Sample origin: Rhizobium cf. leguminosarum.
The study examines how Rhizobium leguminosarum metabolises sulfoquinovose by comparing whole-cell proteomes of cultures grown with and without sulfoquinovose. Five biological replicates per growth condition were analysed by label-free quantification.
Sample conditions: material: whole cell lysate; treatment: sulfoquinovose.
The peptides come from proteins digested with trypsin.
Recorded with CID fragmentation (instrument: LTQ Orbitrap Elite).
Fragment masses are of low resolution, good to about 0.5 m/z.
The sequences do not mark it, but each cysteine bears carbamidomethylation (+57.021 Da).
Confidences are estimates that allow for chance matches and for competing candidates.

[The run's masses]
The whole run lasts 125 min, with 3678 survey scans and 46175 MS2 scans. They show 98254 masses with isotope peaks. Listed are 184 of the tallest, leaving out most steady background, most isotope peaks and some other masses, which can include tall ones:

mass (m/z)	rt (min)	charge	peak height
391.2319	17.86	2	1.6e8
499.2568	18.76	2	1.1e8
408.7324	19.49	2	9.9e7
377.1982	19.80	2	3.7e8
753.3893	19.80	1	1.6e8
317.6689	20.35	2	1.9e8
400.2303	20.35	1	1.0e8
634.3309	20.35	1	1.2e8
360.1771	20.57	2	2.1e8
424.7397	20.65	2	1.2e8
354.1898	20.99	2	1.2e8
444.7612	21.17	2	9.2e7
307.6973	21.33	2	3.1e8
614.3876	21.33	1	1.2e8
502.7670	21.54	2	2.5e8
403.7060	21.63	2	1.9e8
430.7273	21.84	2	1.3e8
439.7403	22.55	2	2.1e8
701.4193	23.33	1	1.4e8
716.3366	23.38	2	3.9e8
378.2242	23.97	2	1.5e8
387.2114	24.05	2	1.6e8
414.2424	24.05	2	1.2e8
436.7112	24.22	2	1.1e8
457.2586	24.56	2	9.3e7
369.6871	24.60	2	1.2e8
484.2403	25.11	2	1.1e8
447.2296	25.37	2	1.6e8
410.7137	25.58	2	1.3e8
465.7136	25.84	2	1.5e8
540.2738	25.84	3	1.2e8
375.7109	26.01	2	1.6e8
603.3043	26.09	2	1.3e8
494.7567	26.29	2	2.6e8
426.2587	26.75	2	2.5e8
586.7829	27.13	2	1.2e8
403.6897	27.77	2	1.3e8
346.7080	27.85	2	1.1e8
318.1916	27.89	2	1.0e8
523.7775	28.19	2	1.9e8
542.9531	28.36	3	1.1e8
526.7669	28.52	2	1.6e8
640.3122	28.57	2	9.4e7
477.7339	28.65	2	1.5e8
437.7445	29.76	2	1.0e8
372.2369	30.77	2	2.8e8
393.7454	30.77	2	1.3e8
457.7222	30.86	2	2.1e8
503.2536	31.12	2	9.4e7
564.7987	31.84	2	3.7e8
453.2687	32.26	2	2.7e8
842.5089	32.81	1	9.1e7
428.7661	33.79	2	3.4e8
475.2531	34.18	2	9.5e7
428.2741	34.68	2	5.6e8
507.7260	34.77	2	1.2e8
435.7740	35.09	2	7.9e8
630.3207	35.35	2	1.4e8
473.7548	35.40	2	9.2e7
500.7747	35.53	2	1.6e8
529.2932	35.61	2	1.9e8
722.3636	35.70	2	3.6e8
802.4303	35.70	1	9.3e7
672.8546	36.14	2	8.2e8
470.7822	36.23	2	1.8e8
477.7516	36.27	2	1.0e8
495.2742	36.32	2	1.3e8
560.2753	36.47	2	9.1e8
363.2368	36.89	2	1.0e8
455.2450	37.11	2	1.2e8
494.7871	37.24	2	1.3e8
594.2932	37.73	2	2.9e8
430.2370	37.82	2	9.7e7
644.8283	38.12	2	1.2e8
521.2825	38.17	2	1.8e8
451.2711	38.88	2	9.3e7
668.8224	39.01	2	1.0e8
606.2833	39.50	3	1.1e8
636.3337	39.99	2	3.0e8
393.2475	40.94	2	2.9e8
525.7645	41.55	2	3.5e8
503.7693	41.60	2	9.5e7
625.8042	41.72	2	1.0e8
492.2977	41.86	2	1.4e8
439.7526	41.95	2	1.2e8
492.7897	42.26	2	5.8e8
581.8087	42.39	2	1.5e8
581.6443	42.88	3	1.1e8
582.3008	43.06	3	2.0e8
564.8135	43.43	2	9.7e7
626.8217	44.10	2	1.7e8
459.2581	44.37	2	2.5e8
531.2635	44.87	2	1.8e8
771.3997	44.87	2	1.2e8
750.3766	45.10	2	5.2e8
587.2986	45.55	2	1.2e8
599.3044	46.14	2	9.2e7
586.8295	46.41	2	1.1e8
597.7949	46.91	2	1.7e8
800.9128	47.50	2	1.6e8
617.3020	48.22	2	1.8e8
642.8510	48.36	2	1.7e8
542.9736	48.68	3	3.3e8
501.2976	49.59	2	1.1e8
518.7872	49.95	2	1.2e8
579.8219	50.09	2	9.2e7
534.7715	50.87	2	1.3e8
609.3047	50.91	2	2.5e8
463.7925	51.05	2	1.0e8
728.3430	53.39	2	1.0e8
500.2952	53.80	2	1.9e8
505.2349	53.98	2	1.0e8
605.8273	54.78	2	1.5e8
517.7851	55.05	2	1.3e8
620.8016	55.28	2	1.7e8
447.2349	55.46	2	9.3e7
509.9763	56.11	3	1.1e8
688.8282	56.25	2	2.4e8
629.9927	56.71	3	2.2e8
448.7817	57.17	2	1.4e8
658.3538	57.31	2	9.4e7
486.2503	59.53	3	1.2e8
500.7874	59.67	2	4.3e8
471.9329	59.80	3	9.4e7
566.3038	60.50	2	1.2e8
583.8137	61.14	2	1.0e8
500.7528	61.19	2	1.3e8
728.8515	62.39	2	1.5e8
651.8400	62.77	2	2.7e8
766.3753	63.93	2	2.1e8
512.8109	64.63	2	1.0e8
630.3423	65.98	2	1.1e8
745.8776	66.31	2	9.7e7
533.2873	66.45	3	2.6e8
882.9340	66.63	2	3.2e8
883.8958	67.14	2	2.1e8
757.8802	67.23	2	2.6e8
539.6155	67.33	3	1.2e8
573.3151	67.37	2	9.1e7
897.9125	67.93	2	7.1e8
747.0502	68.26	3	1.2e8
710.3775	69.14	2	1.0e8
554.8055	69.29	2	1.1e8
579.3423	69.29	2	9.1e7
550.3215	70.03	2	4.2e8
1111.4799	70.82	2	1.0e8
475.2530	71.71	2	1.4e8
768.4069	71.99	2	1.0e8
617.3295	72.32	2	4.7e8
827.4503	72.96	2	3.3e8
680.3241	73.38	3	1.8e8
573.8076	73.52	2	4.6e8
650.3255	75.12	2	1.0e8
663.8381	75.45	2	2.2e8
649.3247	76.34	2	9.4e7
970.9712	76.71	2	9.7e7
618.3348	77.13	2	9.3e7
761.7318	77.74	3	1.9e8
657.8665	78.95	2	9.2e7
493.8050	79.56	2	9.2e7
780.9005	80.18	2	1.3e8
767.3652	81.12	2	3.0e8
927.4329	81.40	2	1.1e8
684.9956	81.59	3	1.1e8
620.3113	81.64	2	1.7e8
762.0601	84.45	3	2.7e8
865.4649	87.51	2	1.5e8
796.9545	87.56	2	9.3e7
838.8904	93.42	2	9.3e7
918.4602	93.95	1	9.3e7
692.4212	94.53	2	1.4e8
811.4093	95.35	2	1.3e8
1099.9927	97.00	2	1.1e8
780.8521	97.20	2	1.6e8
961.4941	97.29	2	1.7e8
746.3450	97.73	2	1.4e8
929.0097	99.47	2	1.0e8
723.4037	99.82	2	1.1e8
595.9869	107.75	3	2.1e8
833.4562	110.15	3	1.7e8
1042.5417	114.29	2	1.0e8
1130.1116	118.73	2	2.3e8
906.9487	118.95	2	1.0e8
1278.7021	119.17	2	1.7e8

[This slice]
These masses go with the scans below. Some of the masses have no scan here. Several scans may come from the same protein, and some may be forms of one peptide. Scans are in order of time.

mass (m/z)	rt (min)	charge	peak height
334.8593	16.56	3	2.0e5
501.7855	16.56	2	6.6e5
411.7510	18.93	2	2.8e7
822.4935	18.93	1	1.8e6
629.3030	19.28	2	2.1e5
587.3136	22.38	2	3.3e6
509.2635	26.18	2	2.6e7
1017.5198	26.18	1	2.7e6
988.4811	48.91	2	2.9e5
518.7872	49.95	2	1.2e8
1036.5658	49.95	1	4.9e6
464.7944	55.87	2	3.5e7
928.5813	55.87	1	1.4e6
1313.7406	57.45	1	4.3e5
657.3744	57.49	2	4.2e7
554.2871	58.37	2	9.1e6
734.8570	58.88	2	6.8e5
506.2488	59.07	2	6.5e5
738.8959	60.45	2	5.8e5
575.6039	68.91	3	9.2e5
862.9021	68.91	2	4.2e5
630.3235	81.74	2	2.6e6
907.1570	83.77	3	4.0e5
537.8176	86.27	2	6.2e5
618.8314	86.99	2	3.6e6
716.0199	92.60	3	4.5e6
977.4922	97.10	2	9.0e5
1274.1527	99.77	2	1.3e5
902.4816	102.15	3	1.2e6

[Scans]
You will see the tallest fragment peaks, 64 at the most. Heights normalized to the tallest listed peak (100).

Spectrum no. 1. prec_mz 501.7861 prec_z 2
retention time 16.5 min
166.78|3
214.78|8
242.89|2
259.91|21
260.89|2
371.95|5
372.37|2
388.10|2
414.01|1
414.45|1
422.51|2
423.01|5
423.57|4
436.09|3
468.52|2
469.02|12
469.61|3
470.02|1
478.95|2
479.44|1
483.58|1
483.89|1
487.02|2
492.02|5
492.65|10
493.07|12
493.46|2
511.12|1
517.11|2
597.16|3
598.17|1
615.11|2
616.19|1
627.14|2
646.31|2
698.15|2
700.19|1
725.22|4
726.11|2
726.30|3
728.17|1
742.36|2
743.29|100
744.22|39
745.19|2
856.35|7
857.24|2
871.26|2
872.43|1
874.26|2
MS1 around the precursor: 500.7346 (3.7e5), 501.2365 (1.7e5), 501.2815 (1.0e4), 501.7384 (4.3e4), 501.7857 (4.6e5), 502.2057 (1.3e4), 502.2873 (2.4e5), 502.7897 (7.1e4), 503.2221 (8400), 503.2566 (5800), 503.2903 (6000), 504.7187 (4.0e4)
Candidate sequences:
#1 MKPEEIKK (99%)
From: DUF3126 family protein (A4A59_03425, A0A154IDY8, Rhizobium leguminosarum)
What each peak is:
  388.10 y_3+
  743.29 y_6+
  436.09 y_7++
  259.91 b_2+
  615.11 b_5+
  856.35 b_7+
  725.22 y_6-H2O+
  242.89 b_2-NH3+
  469.02 b_4-NH3+
  597.16 b_5-H2O+
  492.65 precursor-H2O++
  726.11 y_6-H2O+ 13C
  744.22 y_6+ 13C
  857.24 b_7+ 13C

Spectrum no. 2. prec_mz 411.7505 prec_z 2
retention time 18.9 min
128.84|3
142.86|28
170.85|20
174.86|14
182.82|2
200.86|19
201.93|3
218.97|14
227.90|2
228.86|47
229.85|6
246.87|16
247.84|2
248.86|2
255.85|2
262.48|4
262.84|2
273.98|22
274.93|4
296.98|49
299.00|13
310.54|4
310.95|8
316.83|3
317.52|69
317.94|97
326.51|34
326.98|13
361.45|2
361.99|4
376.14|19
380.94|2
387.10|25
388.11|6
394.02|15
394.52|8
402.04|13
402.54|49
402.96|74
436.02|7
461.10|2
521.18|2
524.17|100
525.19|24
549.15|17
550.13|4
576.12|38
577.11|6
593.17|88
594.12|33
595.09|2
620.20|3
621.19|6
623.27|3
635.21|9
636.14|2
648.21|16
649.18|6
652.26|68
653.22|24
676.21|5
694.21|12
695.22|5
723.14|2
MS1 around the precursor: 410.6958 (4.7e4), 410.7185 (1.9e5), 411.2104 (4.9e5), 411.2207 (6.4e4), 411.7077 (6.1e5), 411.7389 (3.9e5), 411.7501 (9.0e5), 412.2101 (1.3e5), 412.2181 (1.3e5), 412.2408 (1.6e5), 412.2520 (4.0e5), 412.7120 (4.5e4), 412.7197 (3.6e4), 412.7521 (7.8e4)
Candidate sequences:
#1 AVQHLVR (99%)
From: Large ribosomal subunit protein uL30 (rpmD, B5ZYV3, Rhizobium leguminosarum)
What each peak is:
  174.86 y_1+
  273.98 y_2+
  387.10 y_3+
  524.17 y_4+
  262.48 y_4++
  652.26 y_5+
  326.51 y_5++
  376.14 y_6++
  170.85 b_2+
  299.00 b_3+
  436.02 b_4+
  549.15 b_5+
  648.21 b_6+
  635.21 y_5-NH3+
  142.86 a_2+
  521.18 a_5+
  620.20 a_6+
  402.96 precursor-H2O++
  388.11 y_3+ 13C
  525.19 y_4+ 13C
  550.13 b_5+ 13C
  636.14 y_5-NH3+ 13C
  649.18 b_6+ 13C
  653.22 y_5+ 13C

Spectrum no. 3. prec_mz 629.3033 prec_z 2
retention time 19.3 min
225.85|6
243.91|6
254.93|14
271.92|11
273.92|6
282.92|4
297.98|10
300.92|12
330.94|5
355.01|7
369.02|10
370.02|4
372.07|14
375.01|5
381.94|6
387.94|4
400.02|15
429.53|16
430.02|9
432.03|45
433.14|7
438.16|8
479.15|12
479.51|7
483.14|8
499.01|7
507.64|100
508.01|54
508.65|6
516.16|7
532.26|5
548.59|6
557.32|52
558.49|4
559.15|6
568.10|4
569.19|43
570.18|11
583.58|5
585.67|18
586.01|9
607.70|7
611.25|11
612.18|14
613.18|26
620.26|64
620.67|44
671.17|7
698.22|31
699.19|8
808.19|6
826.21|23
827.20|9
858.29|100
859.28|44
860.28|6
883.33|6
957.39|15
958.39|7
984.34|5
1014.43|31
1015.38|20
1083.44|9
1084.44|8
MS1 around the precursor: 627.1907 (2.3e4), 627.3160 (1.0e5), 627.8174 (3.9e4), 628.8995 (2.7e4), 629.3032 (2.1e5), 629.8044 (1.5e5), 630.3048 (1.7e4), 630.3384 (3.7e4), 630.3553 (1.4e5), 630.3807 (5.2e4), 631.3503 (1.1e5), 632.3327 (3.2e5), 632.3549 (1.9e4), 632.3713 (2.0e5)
Candidate sequences:
#1 SGVGVCEHGTVR (99%)
From: Phosphodiester glycosidase domain-containing protein (HLI17_13165, A0A7Y2R4I7, Rhizobium laguerreae)
What each peak is:
  273.92 y_2+
  375.01 y_3+
  432.03 y_4+
  569.19 y_5+
  698.22 y_6+
  858.29 y_7+
  429.53 y_7++
  957.39 y_8+
  479.15 y_8++
  1014.43 y_9+
  507.64 y_9++
  557.32 y_10++
  585.67 y_11++
  243.91 b_3+
  300.92 b_4+
  400.02 b_5+
  826.21 b_8+
  883.33 b_9+
  984.34 b_10+
  1083.44 b_11+
  282.92 b_4-H2O+
  671.17 b_7-H2O+
  808.19 b_8-H2O+
  372.07 a_5+
  620.26 precursor-H2O++
  433.14 y_4+ 13C
  570.18 y_5+ 13C
  699.19 y_6+ 13C
  827.20 b_8+ 13C
  859.28 y_7+ 13C
  958.39 y_8+ 13C
  1015.38 y_9+ 13C
  1084.44 b_11+ 13C

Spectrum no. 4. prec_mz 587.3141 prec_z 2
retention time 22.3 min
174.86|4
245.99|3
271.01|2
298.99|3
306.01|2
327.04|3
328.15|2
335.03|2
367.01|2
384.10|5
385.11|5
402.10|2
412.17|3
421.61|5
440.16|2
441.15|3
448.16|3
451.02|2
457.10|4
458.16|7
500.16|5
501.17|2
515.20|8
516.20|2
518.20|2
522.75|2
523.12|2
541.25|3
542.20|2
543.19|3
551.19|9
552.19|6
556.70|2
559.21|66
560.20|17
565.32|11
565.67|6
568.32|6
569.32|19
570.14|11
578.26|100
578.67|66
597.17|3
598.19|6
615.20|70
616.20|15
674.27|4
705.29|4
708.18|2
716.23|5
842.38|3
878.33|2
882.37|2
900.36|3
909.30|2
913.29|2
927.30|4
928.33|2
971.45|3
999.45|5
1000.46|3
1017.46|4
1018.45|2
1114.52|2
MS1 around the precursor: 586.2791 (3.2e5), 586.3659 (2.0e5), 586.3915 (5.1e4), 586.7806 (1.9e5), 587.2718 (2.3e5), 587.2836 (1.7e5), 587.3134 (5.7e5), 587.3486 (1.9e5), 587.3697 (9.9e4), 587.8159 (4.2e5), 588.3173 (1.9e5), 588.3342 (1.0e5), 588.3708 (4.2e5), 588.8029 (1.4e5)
Candidate sequences:
#1 RTLEDTPSVR (99%)
From: Large ribosomal subunit protein uL30 (rpmD, B5ZYV3, Rhizobium leguminosarum)
What each peak is:
  458.16 y_4+
  559.21 y_5+
  674.27 y_6+
  1017.46 y_9+
  500.16 b_4+
  615.20 b_5+
  716.23 b_6+
  900.36 b_8+
  441.15 y_4-NH3+
  541.25 y_5-H2O+
  597.17 b_5-H2O+
  598.19 b_5-NH3+
  882.37 b_8-H2O+
  971.45 a_9+
  578.26 precursor-H2O++
  501.17 b_4+ 13C
  560.20 y_5+ 13C
  616.20 b_5+ 13C
  1018.45 y_9+ 13C

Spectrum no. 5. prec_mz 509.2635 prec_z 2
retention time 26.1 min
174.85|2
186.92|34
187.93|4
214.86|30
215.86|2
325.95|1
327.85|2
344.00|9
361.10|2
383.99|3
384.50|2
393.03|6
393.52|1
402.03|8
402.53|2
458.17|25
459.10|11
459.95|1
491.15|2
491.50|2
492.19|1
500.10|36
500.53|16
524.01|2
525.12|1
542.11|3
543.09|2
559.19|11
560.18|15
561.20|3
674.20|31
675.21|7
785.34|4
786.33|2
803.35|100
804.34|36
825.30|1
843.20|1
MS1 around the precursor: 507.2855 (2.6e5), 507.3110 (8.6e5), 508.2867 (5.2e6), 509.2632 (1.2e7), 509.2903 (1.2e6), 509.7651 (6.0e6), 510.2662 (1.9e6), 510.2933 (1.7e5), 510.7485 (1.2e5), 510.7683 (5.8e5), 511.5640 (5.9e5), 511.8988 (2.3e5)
Against scan 4, the neutral mass is about 156.10 Da lighter. Shared peaks include scan 4's y_4+, y_5+ and y_6+. Moved by the same mass: that scan's b_4+ to 344.00 (b_3+ here), b_6+ to 560.18 (b_5+ here).
Candidate sequences:
#1 TLEDTPSVR (99%)
From: Large ribosomal subunit protein uL30 (rpmD, B5ZYV3, Rhizobium leguminosarum)
What each peak is:
  361.10 y_3+
  458.17 y_4+
  559.19 y_5+
  674.20 y_6+
  803.35 y_7+
  402.03 y_7++
  214.86 b_2+
  344.00 b_3+
  560.18 b_5+
  785.34 y_7-H2O+
  825.30 b_8-H2O+
  186.92 a_2+
  500.10 precursor-H2O++
  561.20 b_5+ 13C
  675.21 y_6+ 13C
  804.34 y_7+ 13C

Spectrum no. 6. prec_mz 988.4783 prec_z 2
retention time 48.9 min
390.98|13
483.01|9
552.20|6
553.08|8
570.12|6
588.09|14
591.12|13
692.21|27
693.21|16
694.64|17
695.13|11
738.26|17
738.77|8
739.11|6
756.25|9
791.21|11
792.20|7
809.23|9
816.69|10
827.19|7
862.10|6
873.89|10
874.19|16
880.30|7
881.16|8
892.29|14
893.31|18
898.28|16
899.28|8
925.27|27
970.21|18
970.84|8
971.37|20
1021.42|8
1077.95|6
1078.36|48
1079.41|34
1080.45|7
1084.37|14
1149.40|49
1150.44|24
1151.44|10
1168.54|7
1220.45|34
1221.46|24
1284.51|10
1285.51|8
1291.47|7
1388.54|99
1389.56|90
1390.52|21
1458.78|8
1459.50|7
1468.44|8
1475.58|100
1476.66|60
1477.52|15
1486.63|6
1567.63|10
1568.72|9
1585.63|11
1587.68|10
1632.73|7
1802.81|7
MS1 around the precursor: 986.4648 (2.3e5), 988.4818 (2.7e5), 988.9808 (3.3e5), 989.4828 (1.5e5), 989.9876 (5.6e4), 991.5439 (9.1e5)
Candidate sequences:
#1 TQDGVSPAAAGETVTTVTDR (99%)
From: histidine kinase (A4A59_23745, A0A154IF35, Rhizobium leguminosarum)
What each peak is:
  390.98 y_3+
  591.12 y_5+
  692.21 y_6+
  791.21 y_7+
  892.29 y_8+
  1021.42 y_9+
  1078.36 y_10+
  1149.40 y_11+
  1220.45 y_12+
  1291.47 y_13+
  1388.54 y_14+
  694.64 y_14++
  1475.58 y_15+
  738.77 y_15++
  873.89 y_18++
  588.09 b_6+
  756.25 b_8+
  827.19 b_9+
  898.28 b_10+
  1084.37 b_12+
  1284.51 b_14+
  1486.63 b_16+
  1585.63 b_17+
  483.01 b_5-H2O+
  570.12 b_6-H2O+
  809.23 b_9-H2O+
  880.30 b_10-H2O+
  881.16 b_10-NH3+
  1468.44 b_16-H2O+
  1567.63 b_17-H2O+
  693.21 y_6+ 13C
  792.20 y_7+ 13C
  899.28 b_10+ 13C
  1079.41 y_10+ 13C
  1150.44 y_11+ 13C
  1221.46 y_12+ 13C
  1285.51 b_14+ 13C
  1389.56 y_14+ 13C
  1476.66 y_15+ 13C
  1568.72 b_17-H2O+ 13C

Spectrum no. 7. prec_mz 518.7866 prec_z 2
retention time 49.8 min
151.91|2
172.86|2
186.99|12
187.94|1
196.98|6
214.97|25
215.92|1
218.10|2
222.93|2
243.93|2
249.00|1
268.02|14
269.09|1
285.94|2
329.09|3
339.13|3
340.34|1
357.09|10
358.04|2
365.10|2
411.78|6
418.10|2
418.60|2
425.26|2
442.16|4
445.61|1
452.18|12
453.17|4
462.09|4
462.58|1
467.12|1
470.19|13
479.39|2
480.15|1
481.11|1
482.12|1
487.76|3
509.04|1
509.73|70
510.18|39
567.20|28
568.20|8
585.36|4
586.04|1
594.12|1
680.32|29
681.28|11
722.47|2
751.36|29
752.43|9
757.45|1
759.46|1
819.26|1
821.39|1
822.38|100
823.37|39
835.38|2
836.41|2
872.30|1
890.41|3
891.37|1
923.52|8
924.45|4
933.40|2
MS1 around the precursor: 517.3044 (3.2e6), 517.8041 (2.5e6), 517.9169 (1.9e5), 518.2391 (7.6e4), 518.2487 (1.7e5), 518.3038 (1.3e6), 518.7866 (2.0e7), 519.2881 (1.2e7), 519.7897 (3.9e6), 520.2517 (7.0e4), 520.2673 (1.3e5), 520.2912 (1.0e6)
Candidate sequences:
#1 LTAALDSFAK (99%)
From: ATP synthase subunit alpha (atpA, B5ZSN9, Rhizobium leguminosarum)
What each peak is:
  218.10 y_2+
  452.18 y_4+
  567.20 y_5+
  680.32 y_6+
  751.36 y_7+
  822.38 y_8+
  411.78 y_8++
  923.52 y_9+
  462.09 y_9++
  214.97 b_2+
  357.09 b_4+
  470.19 b_5+
  585.36 b_6+
  890.41 b_9+
  196.98 b_2-H2O+
  268.02 b_3-H2O+
  339.13 b_4-H2O+
  186.99 a_2+
  329.09 a_4+
  442.16 a_5+
  509.73 precursor-H2O++
  358.04 b_4+ 13C
  453.17 y_4+ 13C
  568.20 y_5+ 13C
  681.28 y_6+ 13C
  752.43 y_7+ 13C
  823.37 y_8+ 13C
  891.37 b_9+ 13C
  924.45 y_9+ 13C

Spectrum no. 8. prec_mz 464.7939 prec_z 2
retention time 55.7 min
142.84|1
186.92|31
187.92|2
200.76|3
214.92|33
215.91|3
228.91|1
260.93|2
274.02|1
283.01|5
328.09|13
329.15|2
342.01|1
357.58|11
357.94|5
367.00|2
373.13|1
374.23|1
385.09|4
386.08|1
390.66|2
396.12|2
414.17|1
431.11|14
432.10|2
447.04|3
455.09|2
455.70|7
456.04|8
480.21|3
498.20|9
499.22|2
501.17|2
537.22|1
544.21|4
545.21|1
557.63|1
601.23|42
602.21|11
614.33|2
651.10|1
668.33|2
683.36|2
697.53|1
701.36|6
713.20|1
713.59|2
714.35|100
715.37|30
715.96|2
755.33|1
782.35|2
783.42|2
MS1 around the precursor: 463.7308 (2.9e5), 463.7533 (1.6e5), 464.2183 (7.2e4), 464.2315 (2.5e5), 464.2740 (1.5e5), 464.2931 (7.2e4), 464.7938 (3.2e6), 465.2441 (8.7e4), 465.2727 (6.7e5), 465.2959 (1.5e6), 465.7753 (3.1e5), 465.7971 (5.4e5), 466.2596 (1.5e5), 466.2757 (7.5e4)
Candidate sequences:
#1 TLIGLGLNK (99%)
From: Large ribosomal subunit protein uL30 (rpmD, B5ZYV3, Rhizobium leguminosarum)
What each peak is:
  431.11 y_4+
  544.21 y_5+
  601.23 y_6+
  714.35 y_7+
  357.58 y_7++
  214.92 b_2+
  328.09 b_3+
  385.09 b_4+
  498.20 b_5+
  668.33 b_7+
  480.21 b_5-H2O+
  186.92 a_2+
  455.70 precursor-H2O++
  386.08 b_4+ 13C
  432.10 y_4+ 13C
  499.22 b_5+ 13C
  545.21 y_5+ 13C
  602.21 y_6+ 13C
  715.37 y_7+ 13C

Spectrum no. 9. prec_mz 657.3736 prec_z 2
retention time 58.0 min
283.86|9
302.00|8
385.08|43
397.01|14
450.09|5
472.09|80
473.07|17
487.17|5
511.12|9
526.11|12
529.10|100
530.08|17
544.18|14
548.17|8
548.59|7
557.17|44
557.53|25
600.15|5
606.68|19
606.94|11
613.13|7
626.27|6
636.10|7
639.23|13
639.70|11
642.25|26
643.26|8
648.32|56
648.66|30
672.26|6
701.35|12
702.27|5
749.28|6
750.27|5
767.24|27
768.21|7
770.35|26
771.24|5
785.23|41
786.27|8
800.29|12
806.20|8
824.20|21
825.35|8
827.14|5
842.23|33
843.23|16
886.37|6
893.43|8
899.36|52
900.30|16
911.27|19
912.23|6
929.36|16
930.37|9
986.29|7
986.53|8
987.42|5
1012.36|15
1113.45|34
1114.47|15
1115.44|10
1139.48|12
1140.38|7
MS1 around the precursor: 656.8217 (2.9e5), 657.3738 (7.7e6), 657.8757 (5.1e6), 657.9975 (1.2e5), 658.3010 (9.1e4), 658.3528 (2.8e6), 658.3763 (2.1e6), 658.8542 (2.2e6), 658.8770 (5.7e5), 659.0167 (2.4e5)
Candidate sequences:
#1 TVTIEQIGSPIR (99%)
From: Large ribosomal subunit protein uL30 (rpmD, B5ZYV3, Rhizobium leguminosarum)
What each peak is:
  385.08 y_3+
  472.09 y_4+
  529.10 y_5+
  642.25 y_6+
  770.35 y_7+
  899.36 y_8+
  450.09 y_8++
  1012.36 y_9+
  1113.45 y_10+
  557.17 y_10++
  606.68 y_11++
  302.00 b_3+
  544.18 b_5+
  672.26 b_6+
  785.23 b_7+
  842.23 b_8+
  929.36 b_9+
  1139.48 b_11+
  511.12 y_5-H2O+
  548.17 y_10-H2O++
  397.01 b_4-H2O+
  526.11 b_5-H2O+
  767.24 b_7-H2O+
  824.20 b_8-H2O+
  911.27 b_9-H2O+
  648.32 precursor-H2O++
  473.07 y_4+ 13C
  530.08 y_5+ 13C
  643.26 y_6+ 13C
  771.24 y_7+ 13C
  786.27 b_7+ 13C
  825.35 b_8-H2O+ 13C
  843.23 b_8+ 13C
  900.30 y_8+ 13C
  930.37 b_9+ 13C
  1114.47 y_10+ 13C
  1140.38 b_11+ 13C

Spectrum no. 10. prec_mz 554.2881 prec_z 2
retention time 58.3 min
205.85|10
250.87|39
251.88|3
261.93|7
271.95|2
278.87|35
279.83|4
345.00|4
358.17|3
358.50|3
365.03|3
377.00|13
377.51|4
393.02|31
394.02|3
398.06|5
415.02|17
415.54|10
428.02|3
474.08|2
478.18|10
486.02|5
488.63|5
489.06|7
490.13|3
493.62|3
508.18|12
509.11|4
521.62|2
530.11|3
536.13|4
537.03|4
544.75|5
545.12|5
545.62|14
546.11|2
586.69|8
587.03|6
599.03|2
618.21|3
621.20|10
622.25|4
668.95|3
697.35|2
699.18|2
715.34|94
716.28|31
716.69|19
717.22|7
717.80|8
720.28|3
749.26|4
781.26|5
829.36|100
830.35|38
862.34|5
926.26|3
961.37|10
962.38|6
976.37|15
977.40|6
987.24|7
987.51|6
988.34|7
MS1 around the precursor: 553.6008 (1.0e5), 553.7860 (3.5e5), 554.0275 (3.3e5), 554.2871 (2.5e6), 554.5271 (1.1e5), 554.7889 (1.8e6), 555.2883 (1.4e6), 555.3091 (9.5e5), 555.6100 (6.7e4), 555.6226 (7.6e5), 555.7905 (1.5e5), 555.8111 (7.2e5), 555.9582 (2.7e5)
Candidate sequences:
#1 MFNPQMIVK (99%)
From: DUF3126 family protein (A4A59_03425, A0A154IDY8, Rhizobium leguminosarum)
What each peak is:
  715.34 y_6+
  829.36 y_7+
  415.02 y_7++
  976.37 y_8+
  488.63 y_8++
  278.87 b_2+
  393.02 b_3+
  749.26 b_6+
  862.34 b_7+
  961.37 b_8+
  697.35 y_6-H2O+
  250.87 a_2+
  365.03 a_3+
  394.02 b_3+ 13C
  716.28 y_6+ 13C
  830.35 y_7+ 13C
  962.38 b_8+ 13C
  977.40 y_8+ 13C

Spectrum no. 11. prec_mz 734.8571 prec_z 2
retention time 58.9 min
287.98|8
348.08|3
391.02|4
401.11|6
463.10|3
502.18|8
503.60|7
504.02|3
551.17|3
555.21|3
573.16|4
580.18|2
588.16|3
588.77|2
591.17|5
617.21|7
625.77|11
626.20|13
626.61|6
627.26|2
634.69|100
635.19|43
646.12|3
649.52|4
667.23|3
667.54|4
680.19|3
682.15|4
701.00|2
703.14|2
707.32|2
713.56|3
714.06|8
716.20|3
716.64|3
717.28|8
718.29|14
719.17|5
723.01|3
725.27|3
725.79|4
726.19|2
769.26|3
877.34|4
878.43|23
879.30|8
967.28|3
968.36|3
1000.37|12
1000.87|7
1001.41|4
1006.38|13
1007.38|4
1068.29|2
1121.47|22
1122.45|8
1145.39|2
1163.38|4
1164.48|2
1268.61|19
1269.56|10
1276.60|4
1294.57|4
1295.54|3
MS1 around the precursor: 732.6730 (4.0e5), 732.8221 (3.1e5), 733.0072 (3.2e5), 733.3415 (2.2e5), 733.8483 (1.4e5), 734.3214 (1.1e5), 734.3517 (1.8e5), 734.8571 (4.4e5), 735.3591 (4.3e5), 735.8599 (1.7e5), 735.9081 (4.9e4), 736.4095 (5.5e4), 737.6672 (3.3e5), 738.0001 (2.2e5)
Candidate sequences:
#1 TVFDQCTDTIIR (99%)
From: histidine kinase (A4A59_23745, A0A154IF35, Rhizobium leguminosarum)
What each peak is:
  287.98 y_2+
  401.11 y_3+
  502.18 y_4+
  617.21 y_5+
  718.29 y_6+
  878.43 y_7+
  1006.38 y_8+
  503.60 y_8++
  1121.47 y_9+
  1268.61 y_10+
  634.69 y_10++
  348.08 b_3+
  463.10 b_4+
  591.17 b_5+
  967.28 b_8+
  1068.29 b_9+
  1294.57 b_11+
  625.77 y_10-H2O++
  573.16 b_5-H2O+
  1163.38 b_10-H2O+
  725.79 precursor-H2O++
  719.17 y_6+ 13C
  879.30 y_7+ 13C
  1007.38 y_8+ 13C
  1122.45 y_9+ 13C
  1269.56 y_10+ 13C
  1295.54 b_11+ 13C

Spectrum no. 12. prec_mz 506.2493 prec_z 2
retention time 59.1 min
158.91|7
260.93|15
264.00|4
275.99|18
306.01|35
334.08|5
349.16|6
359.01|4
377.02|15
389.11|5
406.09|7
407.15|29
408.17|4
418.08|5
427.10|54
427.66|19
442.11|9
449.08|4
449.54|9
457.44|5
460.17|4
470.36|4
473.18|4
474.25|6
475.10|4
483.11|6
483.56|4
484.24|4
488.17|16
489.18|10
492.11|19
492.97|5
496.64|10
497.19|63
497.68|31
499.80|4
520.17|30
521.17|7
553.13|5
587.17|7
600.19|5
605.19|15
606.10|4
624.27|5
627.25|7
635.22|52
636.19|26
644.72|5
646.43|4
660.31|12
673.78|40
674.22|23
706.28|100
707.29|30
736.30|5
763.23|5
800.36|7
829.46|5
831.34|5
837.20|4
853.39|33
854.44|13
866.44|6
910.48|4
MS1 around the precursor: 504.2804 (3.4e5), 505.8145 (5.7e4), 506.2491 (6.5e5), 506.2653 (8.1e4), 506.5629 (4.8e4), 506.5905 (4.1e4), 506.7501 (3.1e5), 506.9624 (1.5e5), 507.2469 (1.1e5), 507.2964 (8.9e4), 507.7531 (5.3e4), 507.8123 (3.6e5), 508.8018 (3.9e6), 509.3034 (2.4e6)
Candidate sequences:
#1 TGFADLMTR (99%)
From: histidine kinase (A4A59_23745, A0A154IF35, Rhizobium leguminosarum)
What each peak is:
  275.99 y_2+
  407.15 y_3+
  520.17 y_4+
  635.22 y_5+
  706.28 y_6+
  853.39 y_7+
  427.10 y_7++
  910.48 y_8+
  158.91 b_2+
  306.01 b_3+
  377.02 b_4+
  492.11 b_5+
  605.19 b_6+
  736.30 b_7+
  837.20 b_8+
  389.11 y_3-H2O+
  359.01 b_4-H2O+
  587.17 b_6-H2O+
  497.19 precursor-H2O++
  408.17 y_3+ 13C
  492.97 b_5+ 13C
  521.17 y_4+ 13C
  606.10 b_6+ 13C
  636.19 y_5+ 13C
  707.29 y_6+ 13C
  854.44 y_7+ 13C

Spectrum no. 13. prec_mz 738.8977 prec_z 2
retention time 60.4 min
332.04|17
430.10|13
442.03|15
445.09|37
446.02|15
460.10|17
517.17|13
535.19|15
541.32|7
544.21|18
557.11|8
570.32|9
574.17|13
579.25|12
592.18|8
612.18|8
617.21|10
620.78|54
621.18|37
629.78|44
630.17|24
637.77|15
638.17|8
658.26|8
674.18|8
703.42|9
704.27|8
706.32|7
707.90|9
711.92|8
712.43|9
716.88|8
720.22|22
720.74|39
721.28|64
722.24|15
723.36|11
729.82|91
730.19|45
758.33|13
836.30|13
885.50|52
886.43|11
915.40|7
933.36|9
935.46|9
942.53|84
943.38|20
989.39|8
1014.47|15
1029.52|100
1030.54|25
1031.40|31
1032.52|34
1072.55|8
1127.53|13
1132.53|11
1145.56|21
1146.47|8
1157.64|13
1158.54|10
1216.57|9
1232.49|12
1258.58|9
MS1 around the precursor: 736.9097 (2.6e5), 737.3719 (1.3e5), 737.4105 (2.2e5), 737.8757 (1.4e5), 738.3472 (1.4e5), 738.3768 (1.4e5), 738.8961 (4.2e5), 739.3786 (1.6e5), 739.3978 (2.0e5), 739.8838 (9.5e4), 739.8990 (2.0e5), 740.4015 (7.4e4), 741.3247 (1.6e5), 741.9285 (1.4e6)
Candidate sequences:
#1 FATQSGPMLVIANK (99%)
From: Phosphodiester glycosidase domain-containing protein (HLI17_13165, A0A7Y2R4I7, Rhizobium laguerreae)
What each peak is:
  332.04 y_3+
  445.09 y_4+
  544.21 y_5+
  885.50 y_8+
  942.53 y_9+
  1029.52 y_10+
  1157.64 y_11+
  579.25 y_11++
  1258.58 y_12+
  629.78 y_12++
  535.19 b_5+
  592.18 b_6+
  933.36 b_9+
  1032.52 b_10+
  1145.56 b_11+
  1216.57 b_12+
  430.10 b_4-H2O+
  517.17 b_5-H2O+
  574.17 b_6-H2O+
  915.40 b_9-H2O+
  1014.47 b_10-H2O+
  1127.53 b_11-H2O+
  729.82 precursor-H2O++
  446.02 y_4+ 13C
  886.43 y_8+ 13C
  943.38 y_9+ 13C
  1030.54 y_10+ 13C
  1146.47 b_11+ 13C
  1158.54 y_11+ 13C

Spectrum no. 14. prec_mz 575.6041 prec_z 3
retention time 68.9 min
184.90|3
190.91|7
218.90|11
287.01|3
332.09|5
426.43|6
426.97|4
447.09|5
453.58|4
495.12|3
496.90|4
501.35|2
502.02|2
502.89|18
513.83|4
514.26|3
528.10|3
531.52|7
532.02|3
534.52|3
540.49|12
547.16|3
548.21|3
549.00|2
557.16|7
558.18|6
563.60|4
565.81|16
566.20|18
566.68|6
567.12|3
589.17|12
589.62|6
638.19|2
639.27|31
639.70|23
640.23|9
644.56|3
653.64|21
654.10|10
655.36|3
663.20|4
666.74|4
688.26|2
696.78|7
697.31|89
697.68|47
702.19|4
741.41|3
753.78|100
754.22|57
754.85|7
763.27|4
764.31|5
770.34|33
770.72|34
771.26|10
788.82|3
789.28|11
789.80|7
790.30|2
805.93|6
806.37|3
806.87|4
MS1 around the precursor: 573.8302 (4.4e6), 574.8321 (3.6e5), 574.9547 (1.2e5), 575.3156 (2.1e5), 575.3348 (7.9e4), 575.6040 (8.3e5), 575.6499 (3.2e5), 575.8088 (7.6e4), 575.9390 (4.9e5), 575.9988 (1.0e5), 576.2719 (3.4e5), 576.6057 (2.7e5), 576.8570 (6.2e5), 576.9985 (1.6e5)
Candidate sequences:
#1 FAISEDGVNFHDFAR (99%)
From: Phosphodiester glycosidase domain-containing protein (HLI17_13165, A0A7Y2R4I7, Rhizobium laguerreae)
What each peak is:
  589.17 y_10++
  653.64 y_11++
  697.31 y_12++
  753.78 y_13++
  789.28 y_14++
  218.90 b_2+
  663.20 b_6+
  502.89 y_13+++ or y_8++

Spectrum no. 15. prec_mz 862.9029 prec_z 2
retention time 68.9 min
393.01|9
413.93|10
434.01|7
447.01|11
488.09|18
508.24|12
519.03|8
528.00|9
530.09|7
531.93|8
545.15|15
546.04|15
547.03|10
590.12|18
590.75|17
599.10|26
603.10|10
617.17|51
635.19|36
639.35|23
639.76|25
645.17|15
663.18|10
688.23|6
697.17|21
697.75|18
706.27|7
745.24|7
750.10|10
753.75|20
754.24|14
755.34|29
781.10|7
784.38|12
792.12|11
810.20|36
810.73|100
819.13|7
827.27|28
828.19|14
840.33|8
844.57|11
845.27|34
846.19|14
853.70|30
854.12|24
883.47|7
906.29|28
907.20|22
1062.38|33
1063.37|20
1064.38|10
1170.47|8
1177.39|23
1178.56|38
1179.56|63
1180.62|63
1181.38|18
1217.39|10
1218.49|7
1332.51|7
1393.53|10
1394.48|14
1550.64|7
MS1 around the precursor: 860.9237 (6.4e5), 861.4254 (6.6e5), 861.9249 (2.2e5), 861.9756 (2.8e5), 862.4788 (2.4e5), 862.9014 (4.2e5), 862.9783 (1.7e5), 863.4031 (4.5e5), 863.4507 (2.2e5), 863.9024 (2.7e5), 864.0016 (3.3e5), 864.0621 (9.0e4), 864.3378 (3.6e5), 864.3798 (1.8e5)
The same neutral mass as scan 14, at another charge and at about the same time. Shared peaks include that scan's b_6+, y_12++ and y_13++.
Candidate sequences:
#1 FAISEDGVNFHDFAR (99%)
From: Phosphodiester glycosidase domain-containing protein (HLI17_13165, A0A7Y2R4I7, Rhizobium laguerreae)
What each peak is:
  393.01 y_3+
  508.24 y_4+
  792.12 y_6+
  906.29 y_7+
  1062.38 y_9+
  531.93 y_9++
  1177.39 y_10+
  1393.53 y_12+
  697.17 y_12++
  753.75 y_13++
  663.18 b_6+
  819.13 b_8+
  1217.39 b_11+
  1332.51 b_12+
  1550.64 b_14+
  688.23 y_12-H2O++
  530.09 b_5-H2O+
  635.19 a_6+
  645.17 y_5+ or b_6-H2O+
  853.70 precursor-H2O++
  1218.49 b_11+ 13C

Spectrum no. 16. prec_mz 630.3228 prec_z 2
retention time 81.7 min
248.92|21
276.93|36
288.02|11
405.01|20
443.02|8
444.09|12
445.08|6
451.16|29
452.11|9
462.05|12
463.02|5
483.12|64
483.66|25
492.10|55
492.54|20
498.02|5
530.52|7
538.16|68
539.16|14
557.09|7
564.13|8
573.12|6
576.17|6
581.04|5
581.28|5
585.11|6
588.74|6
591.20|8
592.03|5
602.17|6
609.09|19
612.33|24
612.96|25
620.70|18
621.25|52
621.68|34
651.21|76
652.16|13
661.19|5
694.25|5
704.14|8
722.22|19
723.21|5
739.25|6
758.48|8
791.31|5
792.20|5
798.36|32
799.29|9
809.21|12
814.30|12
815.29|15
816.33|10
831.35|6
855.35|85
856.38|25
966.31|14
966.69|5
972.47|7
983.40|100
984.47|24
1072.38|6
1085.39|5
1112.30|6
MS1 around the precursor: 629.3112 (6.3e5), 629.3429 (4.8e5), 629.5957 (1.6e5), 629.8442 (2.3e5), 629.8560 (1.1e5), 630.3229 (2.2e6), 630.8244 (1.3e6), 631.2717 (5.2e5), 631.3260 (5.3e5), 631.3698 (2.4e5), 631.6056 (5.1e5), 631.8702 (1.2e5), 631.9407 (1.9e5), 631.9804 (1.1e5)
Candidate sequences:
#1 FEQGFLSYLR (99%)
From: ATP synthase subunit alpha (atpA, B5ZSN9, Rhizobium leguminosarum)
What each peak is:
  288.02 y_2+
  451.16 y_3+
  538.16 y_4+
  651.21 y_5+
  798.36 y_6+
  855.35 y_7+
  983.40 y_8+
  492.10 y_8++
  276.93 b_2+
  405.01 b_3+
  462.05 b_4+
  609.09 b_5+
  722.22 b_6+
  809.21 b_7+
  972.47 b_8+
  1085.39 b_9+
  966.31 y_8-NH3+
  444.09 b_4-H2O+
  591.20 b_5-H2O+
  704.14 b_6-H2O+
  791.31 b_7-H2O+
  248.92 a_2+
  694.25 a_6+
  621.25 precursor-H2O++
  452.11 y_3+ 13C
  463.02 b_4+ 13C
  539.16 y_4+ 13C
  652.16 y_5+ 13C
  723.21 b_6+ 13C
  799.29 y_6+ 13C
  856.38 y_7+ 13C
  984.47 y_8+ 13C

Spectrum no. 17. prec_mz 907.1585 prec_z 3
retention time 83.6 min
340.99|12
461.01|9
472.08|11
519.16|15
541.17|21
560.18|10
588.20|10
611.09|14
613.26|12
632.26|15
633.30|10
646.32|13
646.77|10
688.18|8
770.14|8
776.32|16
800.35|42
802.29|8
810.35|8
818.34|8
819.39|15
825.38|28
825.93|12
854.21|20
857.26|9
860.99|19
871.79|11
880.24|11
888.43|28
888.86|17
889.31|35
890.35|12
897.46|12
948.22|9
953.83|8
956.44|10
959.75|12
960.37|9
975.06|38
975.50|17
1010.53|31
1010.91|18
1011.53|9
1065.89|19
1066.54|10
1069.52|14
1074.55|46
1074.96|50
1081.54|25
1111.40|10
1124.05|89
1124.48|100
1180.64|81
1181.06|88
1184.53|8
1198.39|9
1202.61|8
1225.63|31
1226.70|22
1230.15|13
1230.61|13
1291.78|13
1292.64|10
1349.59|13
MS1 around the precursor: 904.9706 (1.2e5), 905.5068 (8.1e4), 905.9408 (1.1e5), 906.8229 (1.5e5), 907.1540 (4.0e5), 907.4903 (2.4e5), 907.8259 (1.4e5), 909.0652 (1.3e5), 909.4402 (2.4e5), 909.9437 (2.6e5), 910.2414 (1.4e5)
Candidate sequences:
#1 DGSVIVQADIATEKPLPAIPQDALEK isolated at M+1 (90%)
From: histidine kinase (A4A59_23745, A0A154IF35, Rhizobium leguminosarum)
What each peak is:
  800.35 y_7+
  1081.54 y_10+
  1291.78 y_12+
  825.38 y_15++
  860.99 y_16++
  975.06 y_18++
  1010.53 y_19++
  1074.96 y_20++
  1124.48 y_21++
  1181.06 y_22++
  1230.61 y_23++
  472.08 b_5+
  770.14 b_8+
  1069.52 b_11+
  819.39 b_16++
  960.37 b_19++
  1292.64 y_12+ 13C

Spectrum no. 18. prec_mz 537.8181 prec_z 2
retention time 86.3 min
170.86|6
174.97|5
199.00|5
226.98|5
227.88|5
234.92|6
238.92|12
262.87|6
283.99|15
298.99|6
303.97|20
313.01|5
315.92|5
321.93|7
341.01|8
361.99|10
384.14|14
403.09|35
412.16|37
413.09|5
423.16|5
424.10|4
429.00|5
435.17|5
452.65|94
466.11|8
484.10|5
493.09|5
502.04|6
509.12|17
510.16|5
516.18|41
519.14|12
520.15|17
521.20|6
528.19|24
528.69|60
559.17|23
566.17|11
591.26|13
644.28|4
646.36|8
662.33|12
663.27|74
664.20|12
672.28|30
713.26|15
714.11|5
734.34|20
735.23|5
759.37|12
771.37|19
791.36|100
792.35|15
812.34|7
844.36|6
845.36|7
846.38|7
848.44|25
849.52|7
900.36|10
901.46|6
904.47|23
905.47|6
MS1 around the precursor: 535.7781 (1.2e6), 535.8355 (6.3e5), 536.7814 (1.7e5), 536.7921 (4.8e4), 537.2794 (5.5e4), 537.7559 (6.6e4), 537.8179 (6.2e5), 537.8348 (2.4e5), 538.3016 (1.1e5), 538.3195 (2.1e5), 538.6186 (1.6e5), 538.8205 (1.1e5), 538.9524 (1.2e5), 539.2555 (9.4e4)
Candidate sequences:
#1 GLLGAFLVER (99%)
From: histidine kinase (A4A59_23745, A0A154IF35, Rhizobium leguminosarum)
What each peak is:
  174.97 y_1+
  303.97 y_2+
  403.09 y_3+
  516.18 y_4+
  663.27 y_5+
  734.34 y_6+
  791.36 y_7+
  904.47 y_8+
  452.65 y_8++
  509.12 y_9++
  170.86 b_2+
  283.99 b_3+
  341.01 b_4+
  412.16 b_5+
  559.17 b_6+
  672.28 b_7+
  771.37 b_8+
  900.36 b_9+
  384.14 a_5+
  644.28 a_7+
  528.69 precursor-H2O++
  413.09 b_5+ 13C
  664.20 y_5+ 13C
  735.23 y_6+ 13C
  792.35 y_7+ 13C
  901.46 b_9+ 13C
  905.47 y_8+ 13C

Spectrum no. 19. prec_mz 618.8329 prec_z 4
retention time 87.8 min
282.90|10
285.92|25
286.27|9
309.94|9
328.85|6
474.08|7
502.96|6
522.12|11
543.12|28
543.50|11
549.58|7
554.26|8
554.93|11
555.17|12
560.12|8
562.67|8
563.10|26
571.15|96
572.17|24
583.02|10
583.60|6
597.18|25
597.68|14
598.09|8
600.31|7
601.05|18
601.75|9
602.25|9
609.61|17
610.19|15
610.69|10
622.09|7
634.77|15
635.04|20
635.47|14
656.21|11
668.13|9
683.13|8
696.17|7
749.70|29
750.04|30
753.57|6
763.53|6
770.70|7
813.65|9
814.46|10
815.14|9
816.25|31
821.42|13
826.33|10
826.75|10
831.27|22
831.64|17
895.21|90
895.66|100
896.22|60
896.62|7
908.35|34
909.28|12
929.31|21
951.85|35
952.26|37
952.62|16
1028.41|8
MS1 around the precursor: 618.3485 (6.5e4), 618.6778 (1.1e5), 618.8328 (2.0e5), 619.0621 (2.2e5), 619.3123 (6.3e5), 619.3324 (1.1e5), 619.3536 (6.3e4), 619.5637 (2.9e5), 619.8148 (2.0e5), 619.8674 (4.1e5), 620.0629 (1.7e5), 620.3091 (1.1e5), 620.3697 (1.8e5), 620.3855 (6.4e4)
Candidate sequences: no confident match

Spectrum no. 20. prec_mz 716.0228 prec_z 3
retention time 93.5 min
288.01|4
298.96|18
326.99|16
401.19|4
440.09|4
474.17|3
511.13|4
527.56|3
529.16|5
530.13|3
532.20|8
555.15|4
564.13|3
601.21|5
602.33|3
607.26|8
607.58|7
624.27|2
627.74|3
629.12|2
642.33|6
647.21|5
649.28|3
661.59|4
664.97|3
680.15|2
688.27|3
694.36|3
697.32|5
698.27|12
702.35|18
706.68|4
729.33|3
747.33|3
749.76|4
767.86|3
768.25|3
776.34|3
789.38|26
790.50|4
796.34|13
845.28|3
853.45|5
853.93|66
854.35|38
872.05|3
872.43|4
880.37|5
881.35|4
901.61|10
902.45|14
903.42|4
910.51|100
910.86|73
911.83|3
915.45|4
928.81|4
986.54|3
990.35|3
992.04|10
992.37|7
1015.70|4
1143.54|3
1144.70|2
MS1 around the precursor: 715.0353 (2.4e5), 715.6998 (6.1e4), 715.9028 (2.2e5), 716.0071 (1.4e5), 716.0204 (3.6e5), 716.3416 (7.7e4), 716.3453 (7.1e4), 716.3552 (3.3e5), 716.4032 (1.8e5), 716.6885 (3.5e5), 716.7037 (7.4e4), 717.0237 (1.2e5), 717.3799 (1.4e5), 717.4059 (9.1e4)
Candidate sequences: no confident match

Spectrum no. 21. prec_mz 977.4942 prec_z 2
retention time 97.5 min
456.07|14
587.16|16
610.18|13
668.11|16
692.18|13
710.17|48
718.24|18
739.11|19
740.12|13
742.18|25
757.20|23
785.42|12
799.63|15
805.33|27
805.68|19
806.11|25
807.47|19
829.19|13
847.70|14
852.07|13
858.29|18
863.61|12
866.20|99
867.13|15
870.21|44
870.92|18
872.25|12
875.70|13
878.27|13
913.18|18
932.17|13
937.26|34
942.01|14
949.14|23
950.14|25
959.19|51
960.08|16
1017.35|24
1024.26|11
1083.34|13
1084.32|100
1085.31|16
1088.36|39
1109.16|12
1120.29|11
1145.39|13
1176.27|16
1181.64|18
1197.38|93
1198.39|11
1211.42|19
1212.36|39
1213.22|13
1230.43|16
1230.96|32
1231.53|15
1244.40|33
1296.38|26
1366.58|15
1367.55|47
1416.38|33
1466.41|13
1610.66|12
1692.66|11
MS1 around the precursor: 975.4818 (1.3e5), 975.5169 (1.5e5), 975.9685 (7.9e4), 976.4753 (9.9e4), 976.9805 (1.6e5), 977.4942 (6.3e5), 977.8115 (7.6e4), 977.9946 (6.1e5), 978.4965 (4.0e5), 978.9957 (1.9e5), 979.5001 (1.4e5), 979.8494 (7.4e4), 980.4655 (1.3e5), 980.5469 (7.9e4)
Candidate sequences:
#1 TEEQVAVIFAGVN(deam)GYLDK (95%)
From: ATP synthase subunit alpha (atpA, B5ZSN9, Rhizobium leguminosarum)
What each peak is:
  710.17 y_6+
  866.20 y_8+
  937.26 y_9+
  1084.32 y_10+
  1197.38 y_11+
  1296.38 y_12+
  1367.55 y_13+
  587.16 b_5+
  757.20 b_7+
  870.21 b_8+
  1017.35 b_9+
  1088.36 b_10+
  1145.39 b_11+
  1244.40 b_12+
  1416.38 b_14+
  1692.66 b_16+
  692.18 y_6-H2O+
  739.11 b_7-H2O+
  867.13 y_8+ 13C
  1085.31 y_10+ 13C
  1198.39 y_11+ 13C

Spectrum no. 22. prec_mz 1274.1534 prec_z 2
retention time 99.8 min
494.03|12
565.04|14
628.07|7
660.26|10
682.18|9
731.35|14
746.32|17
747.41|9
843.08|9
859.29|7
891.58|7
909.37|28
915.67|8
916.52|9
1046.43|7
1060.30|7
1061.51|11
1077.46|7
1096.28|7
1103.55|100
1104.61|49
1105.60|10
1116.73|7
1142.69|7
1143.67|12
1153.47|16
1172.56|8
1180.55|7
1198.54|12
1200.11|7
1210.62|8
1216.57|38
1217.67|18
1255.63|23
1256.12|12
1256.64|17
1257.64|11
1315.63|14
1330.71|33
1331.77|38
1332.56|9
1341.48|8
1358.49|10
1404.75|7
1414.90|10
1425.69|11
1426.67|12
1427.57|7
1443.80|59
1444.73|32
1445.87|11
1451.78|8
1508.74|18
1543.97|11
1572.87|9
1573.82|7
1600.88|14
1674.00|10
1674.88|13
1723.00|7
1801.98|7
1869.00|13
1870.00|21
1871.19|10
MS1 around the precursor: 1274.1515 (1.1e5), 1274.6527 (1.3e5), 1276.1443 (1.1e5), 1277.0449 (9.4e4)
Candidate sequences: no reliable match

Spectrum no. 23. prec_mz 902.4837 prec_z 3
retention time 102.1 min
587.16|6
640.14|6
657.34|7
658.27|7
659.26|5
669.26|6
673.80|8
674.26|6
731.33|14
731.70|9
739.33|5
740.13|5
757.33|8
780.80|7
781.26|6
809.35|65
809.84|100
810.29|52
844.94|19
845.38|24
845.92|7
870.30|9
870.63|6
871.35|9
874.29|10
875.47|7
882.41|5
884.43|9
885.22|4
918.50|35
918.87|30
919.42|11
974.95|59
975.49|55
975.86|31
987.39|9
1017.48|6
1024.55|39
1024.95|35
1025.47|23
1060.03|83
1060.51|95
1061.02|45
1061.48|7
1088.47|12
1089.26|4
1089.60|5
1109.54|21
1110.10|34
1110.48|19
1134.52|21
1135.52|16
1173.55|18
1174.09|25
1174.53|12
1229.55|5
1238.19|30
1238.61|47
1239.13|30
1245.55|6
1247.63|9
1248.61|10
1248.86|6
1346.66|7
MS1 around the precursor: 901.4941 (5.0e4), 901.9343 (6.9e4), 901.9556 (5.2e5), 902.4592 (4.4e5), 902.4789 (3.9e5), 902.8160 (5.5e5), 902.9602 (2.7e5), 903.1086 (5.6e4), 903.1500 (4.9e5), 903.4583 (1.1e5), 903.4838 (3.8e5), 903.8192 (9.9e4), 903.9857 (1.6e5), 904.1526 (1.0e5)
Compared with scan 21, the neutral mass is about 751.46 Da heavier. Shared peaks include scan 21's b_5+, b_7+, b_8+, b_9+ and b_10+.
Candidate sequences:
#1 TEEQVAVIFAGVN(deam)GYLDKLPVASVGK (90%)
From: ATP synthase subunit alpha (atpA, B5ZSN9, Rhizobium leguminosarum)
What each peak is:
  657.34 y_7+
  1346.66 y_13+
  673.80 y_13++
  731.33 y_14++
  809.84 y_16++
  845.38 y_17++
  918.50 y_18++
  974.95 y_19++
  1024.55 y_20++
  1060.51 y_21++
  1110.10 y_22++
  1174.09 y_23++
  1238.61 y_24++
  587.16 b_5+
  658.27 b_6+
  757.33 b_7+
  870.30 b_8+
  1017.48 b_9+
  1088.47 b_10+
  739.33 b_7-H2O+

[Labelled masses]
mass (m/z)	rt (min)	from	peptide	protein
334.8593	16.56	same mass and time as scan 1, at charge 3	MKPEEIKK	DUF3126 family protein (A0A154IDY8)
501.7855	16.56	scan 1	MKPEEIKK	DUF3126 family protein (A0A154IDY8)
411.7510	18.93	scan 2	AVQHLVR	rpmD
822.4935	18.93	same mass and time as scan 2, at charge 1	AVQHLVR	rpmD
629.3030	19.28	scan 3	SGVGVCEHGTVR	Phosphodiester glycosidase domain-containing protein (A0A7Y2R4I7)
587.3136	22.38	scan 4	RTLEDTPSVR	rpmD
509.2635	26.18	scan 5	TLEDTPSVR	rpmD
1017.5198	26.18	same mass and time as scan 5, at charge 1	TLEDTPSVR	rpmD
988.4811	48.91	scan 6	TQDGVSPAAAGETVTTVTDR	histidine kinase (A0A154IF35)
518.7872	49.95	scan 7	LTAALDSFAK	atpA
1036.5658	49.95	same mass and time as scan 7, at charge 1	LTAALDSFAK	atpA
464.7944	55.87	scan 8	TLIGLGLNK	rpmD
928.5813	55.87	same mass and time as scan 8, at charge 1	TLIGLGLNK	rpmD
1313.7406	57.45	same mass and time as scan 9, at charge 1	TVTIEQIGSPIR	rpmD
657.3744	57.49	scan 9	TVTIEQIGSPIR	rpmD
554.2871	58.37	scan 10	MFNPQMIVK	DUF3126 family protein (A0A154IDY8)
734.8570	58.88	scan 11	TVFDQCTDTIIR	histidine kinase (A0A154IF35)
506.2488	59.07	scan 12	TGFADLMTR	histidine kinase (A0A154IF35)
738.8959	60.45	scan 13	FATQSGPMLVIANK	Phosphodiester glycosidase domain-containing protein (A0A7Y2R4I7)
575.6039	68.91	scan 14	FAISEDGVNFHDFAR	Phosphodiester glycosidase domain-containing protein (A0A7Y2R4I7)
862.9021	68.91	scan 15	FAISEDGVNFHDFAR	Phosphodiester glycosidase domain-containing protein (A0A7Y2R4I7)
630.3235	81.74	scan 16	FEQGFLSYLR	atpA
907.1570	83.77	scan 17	DGSVIVQADIATEKPLPAIPQDALEK isolated at M+1	histidine kinase (A0A154IF35)
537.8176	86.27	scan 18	GLLGAFLVER	histidine kinase (A0A154IF35)
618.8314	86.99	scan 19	unlabelled	-
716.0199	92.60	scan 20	unlabelled	-
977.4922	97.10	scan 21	TEEQVAVIFAGVN(deam)GYLDK	atpA
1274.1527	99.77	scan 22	unlabelled	-
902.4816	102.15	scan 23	TEEQVAVIFAGVN(deam)GYLDKLPVASVGK	atpA

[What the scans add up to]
- Scans 1 and 10: 2 peptides of DUF3126 family protein (A4A59_03425, A0A154IDY8, Rhizobium leguminosarum). These scans cover residues 1-8 and 16-24 of its 67 residues.
- Scans 2, 4, 5, 8 and 9: 5 peptides of Large ribosomal subunit protein uL30 (rpmD, B5ZYV3, Rhizobium leguminosarum). These scans cover residues 12-23, 31-39, 44-53 and 58-64 of its 69 residues.
- Scans 3, 13, 14 and 15: 3 peptides of Phosphodiester glycosidase domain-containing protein (HLI17_13165, A0A7Y2R4I7, Rhizobium laguerreae). These scans cover residues 157-170 and 186-212 of its 258 residues.
- Scans 6, 11, 12, 17 and 18: 5 peptides of histidine kinase (A4A59_23745, A0A154IF35, Rhizobium leguminosarum). These scans cover residues 2-21, 182-190, 196-231 and 547-558 of its 756 residues.
- Scans 7, 16, 21 and 23: 4 peptides of ATP synthase subunit alpha (atpA, B5ZSN9, Rhizobium leguminosarum). These scans cover residues 438-473 and 497-506 of its 509 residues.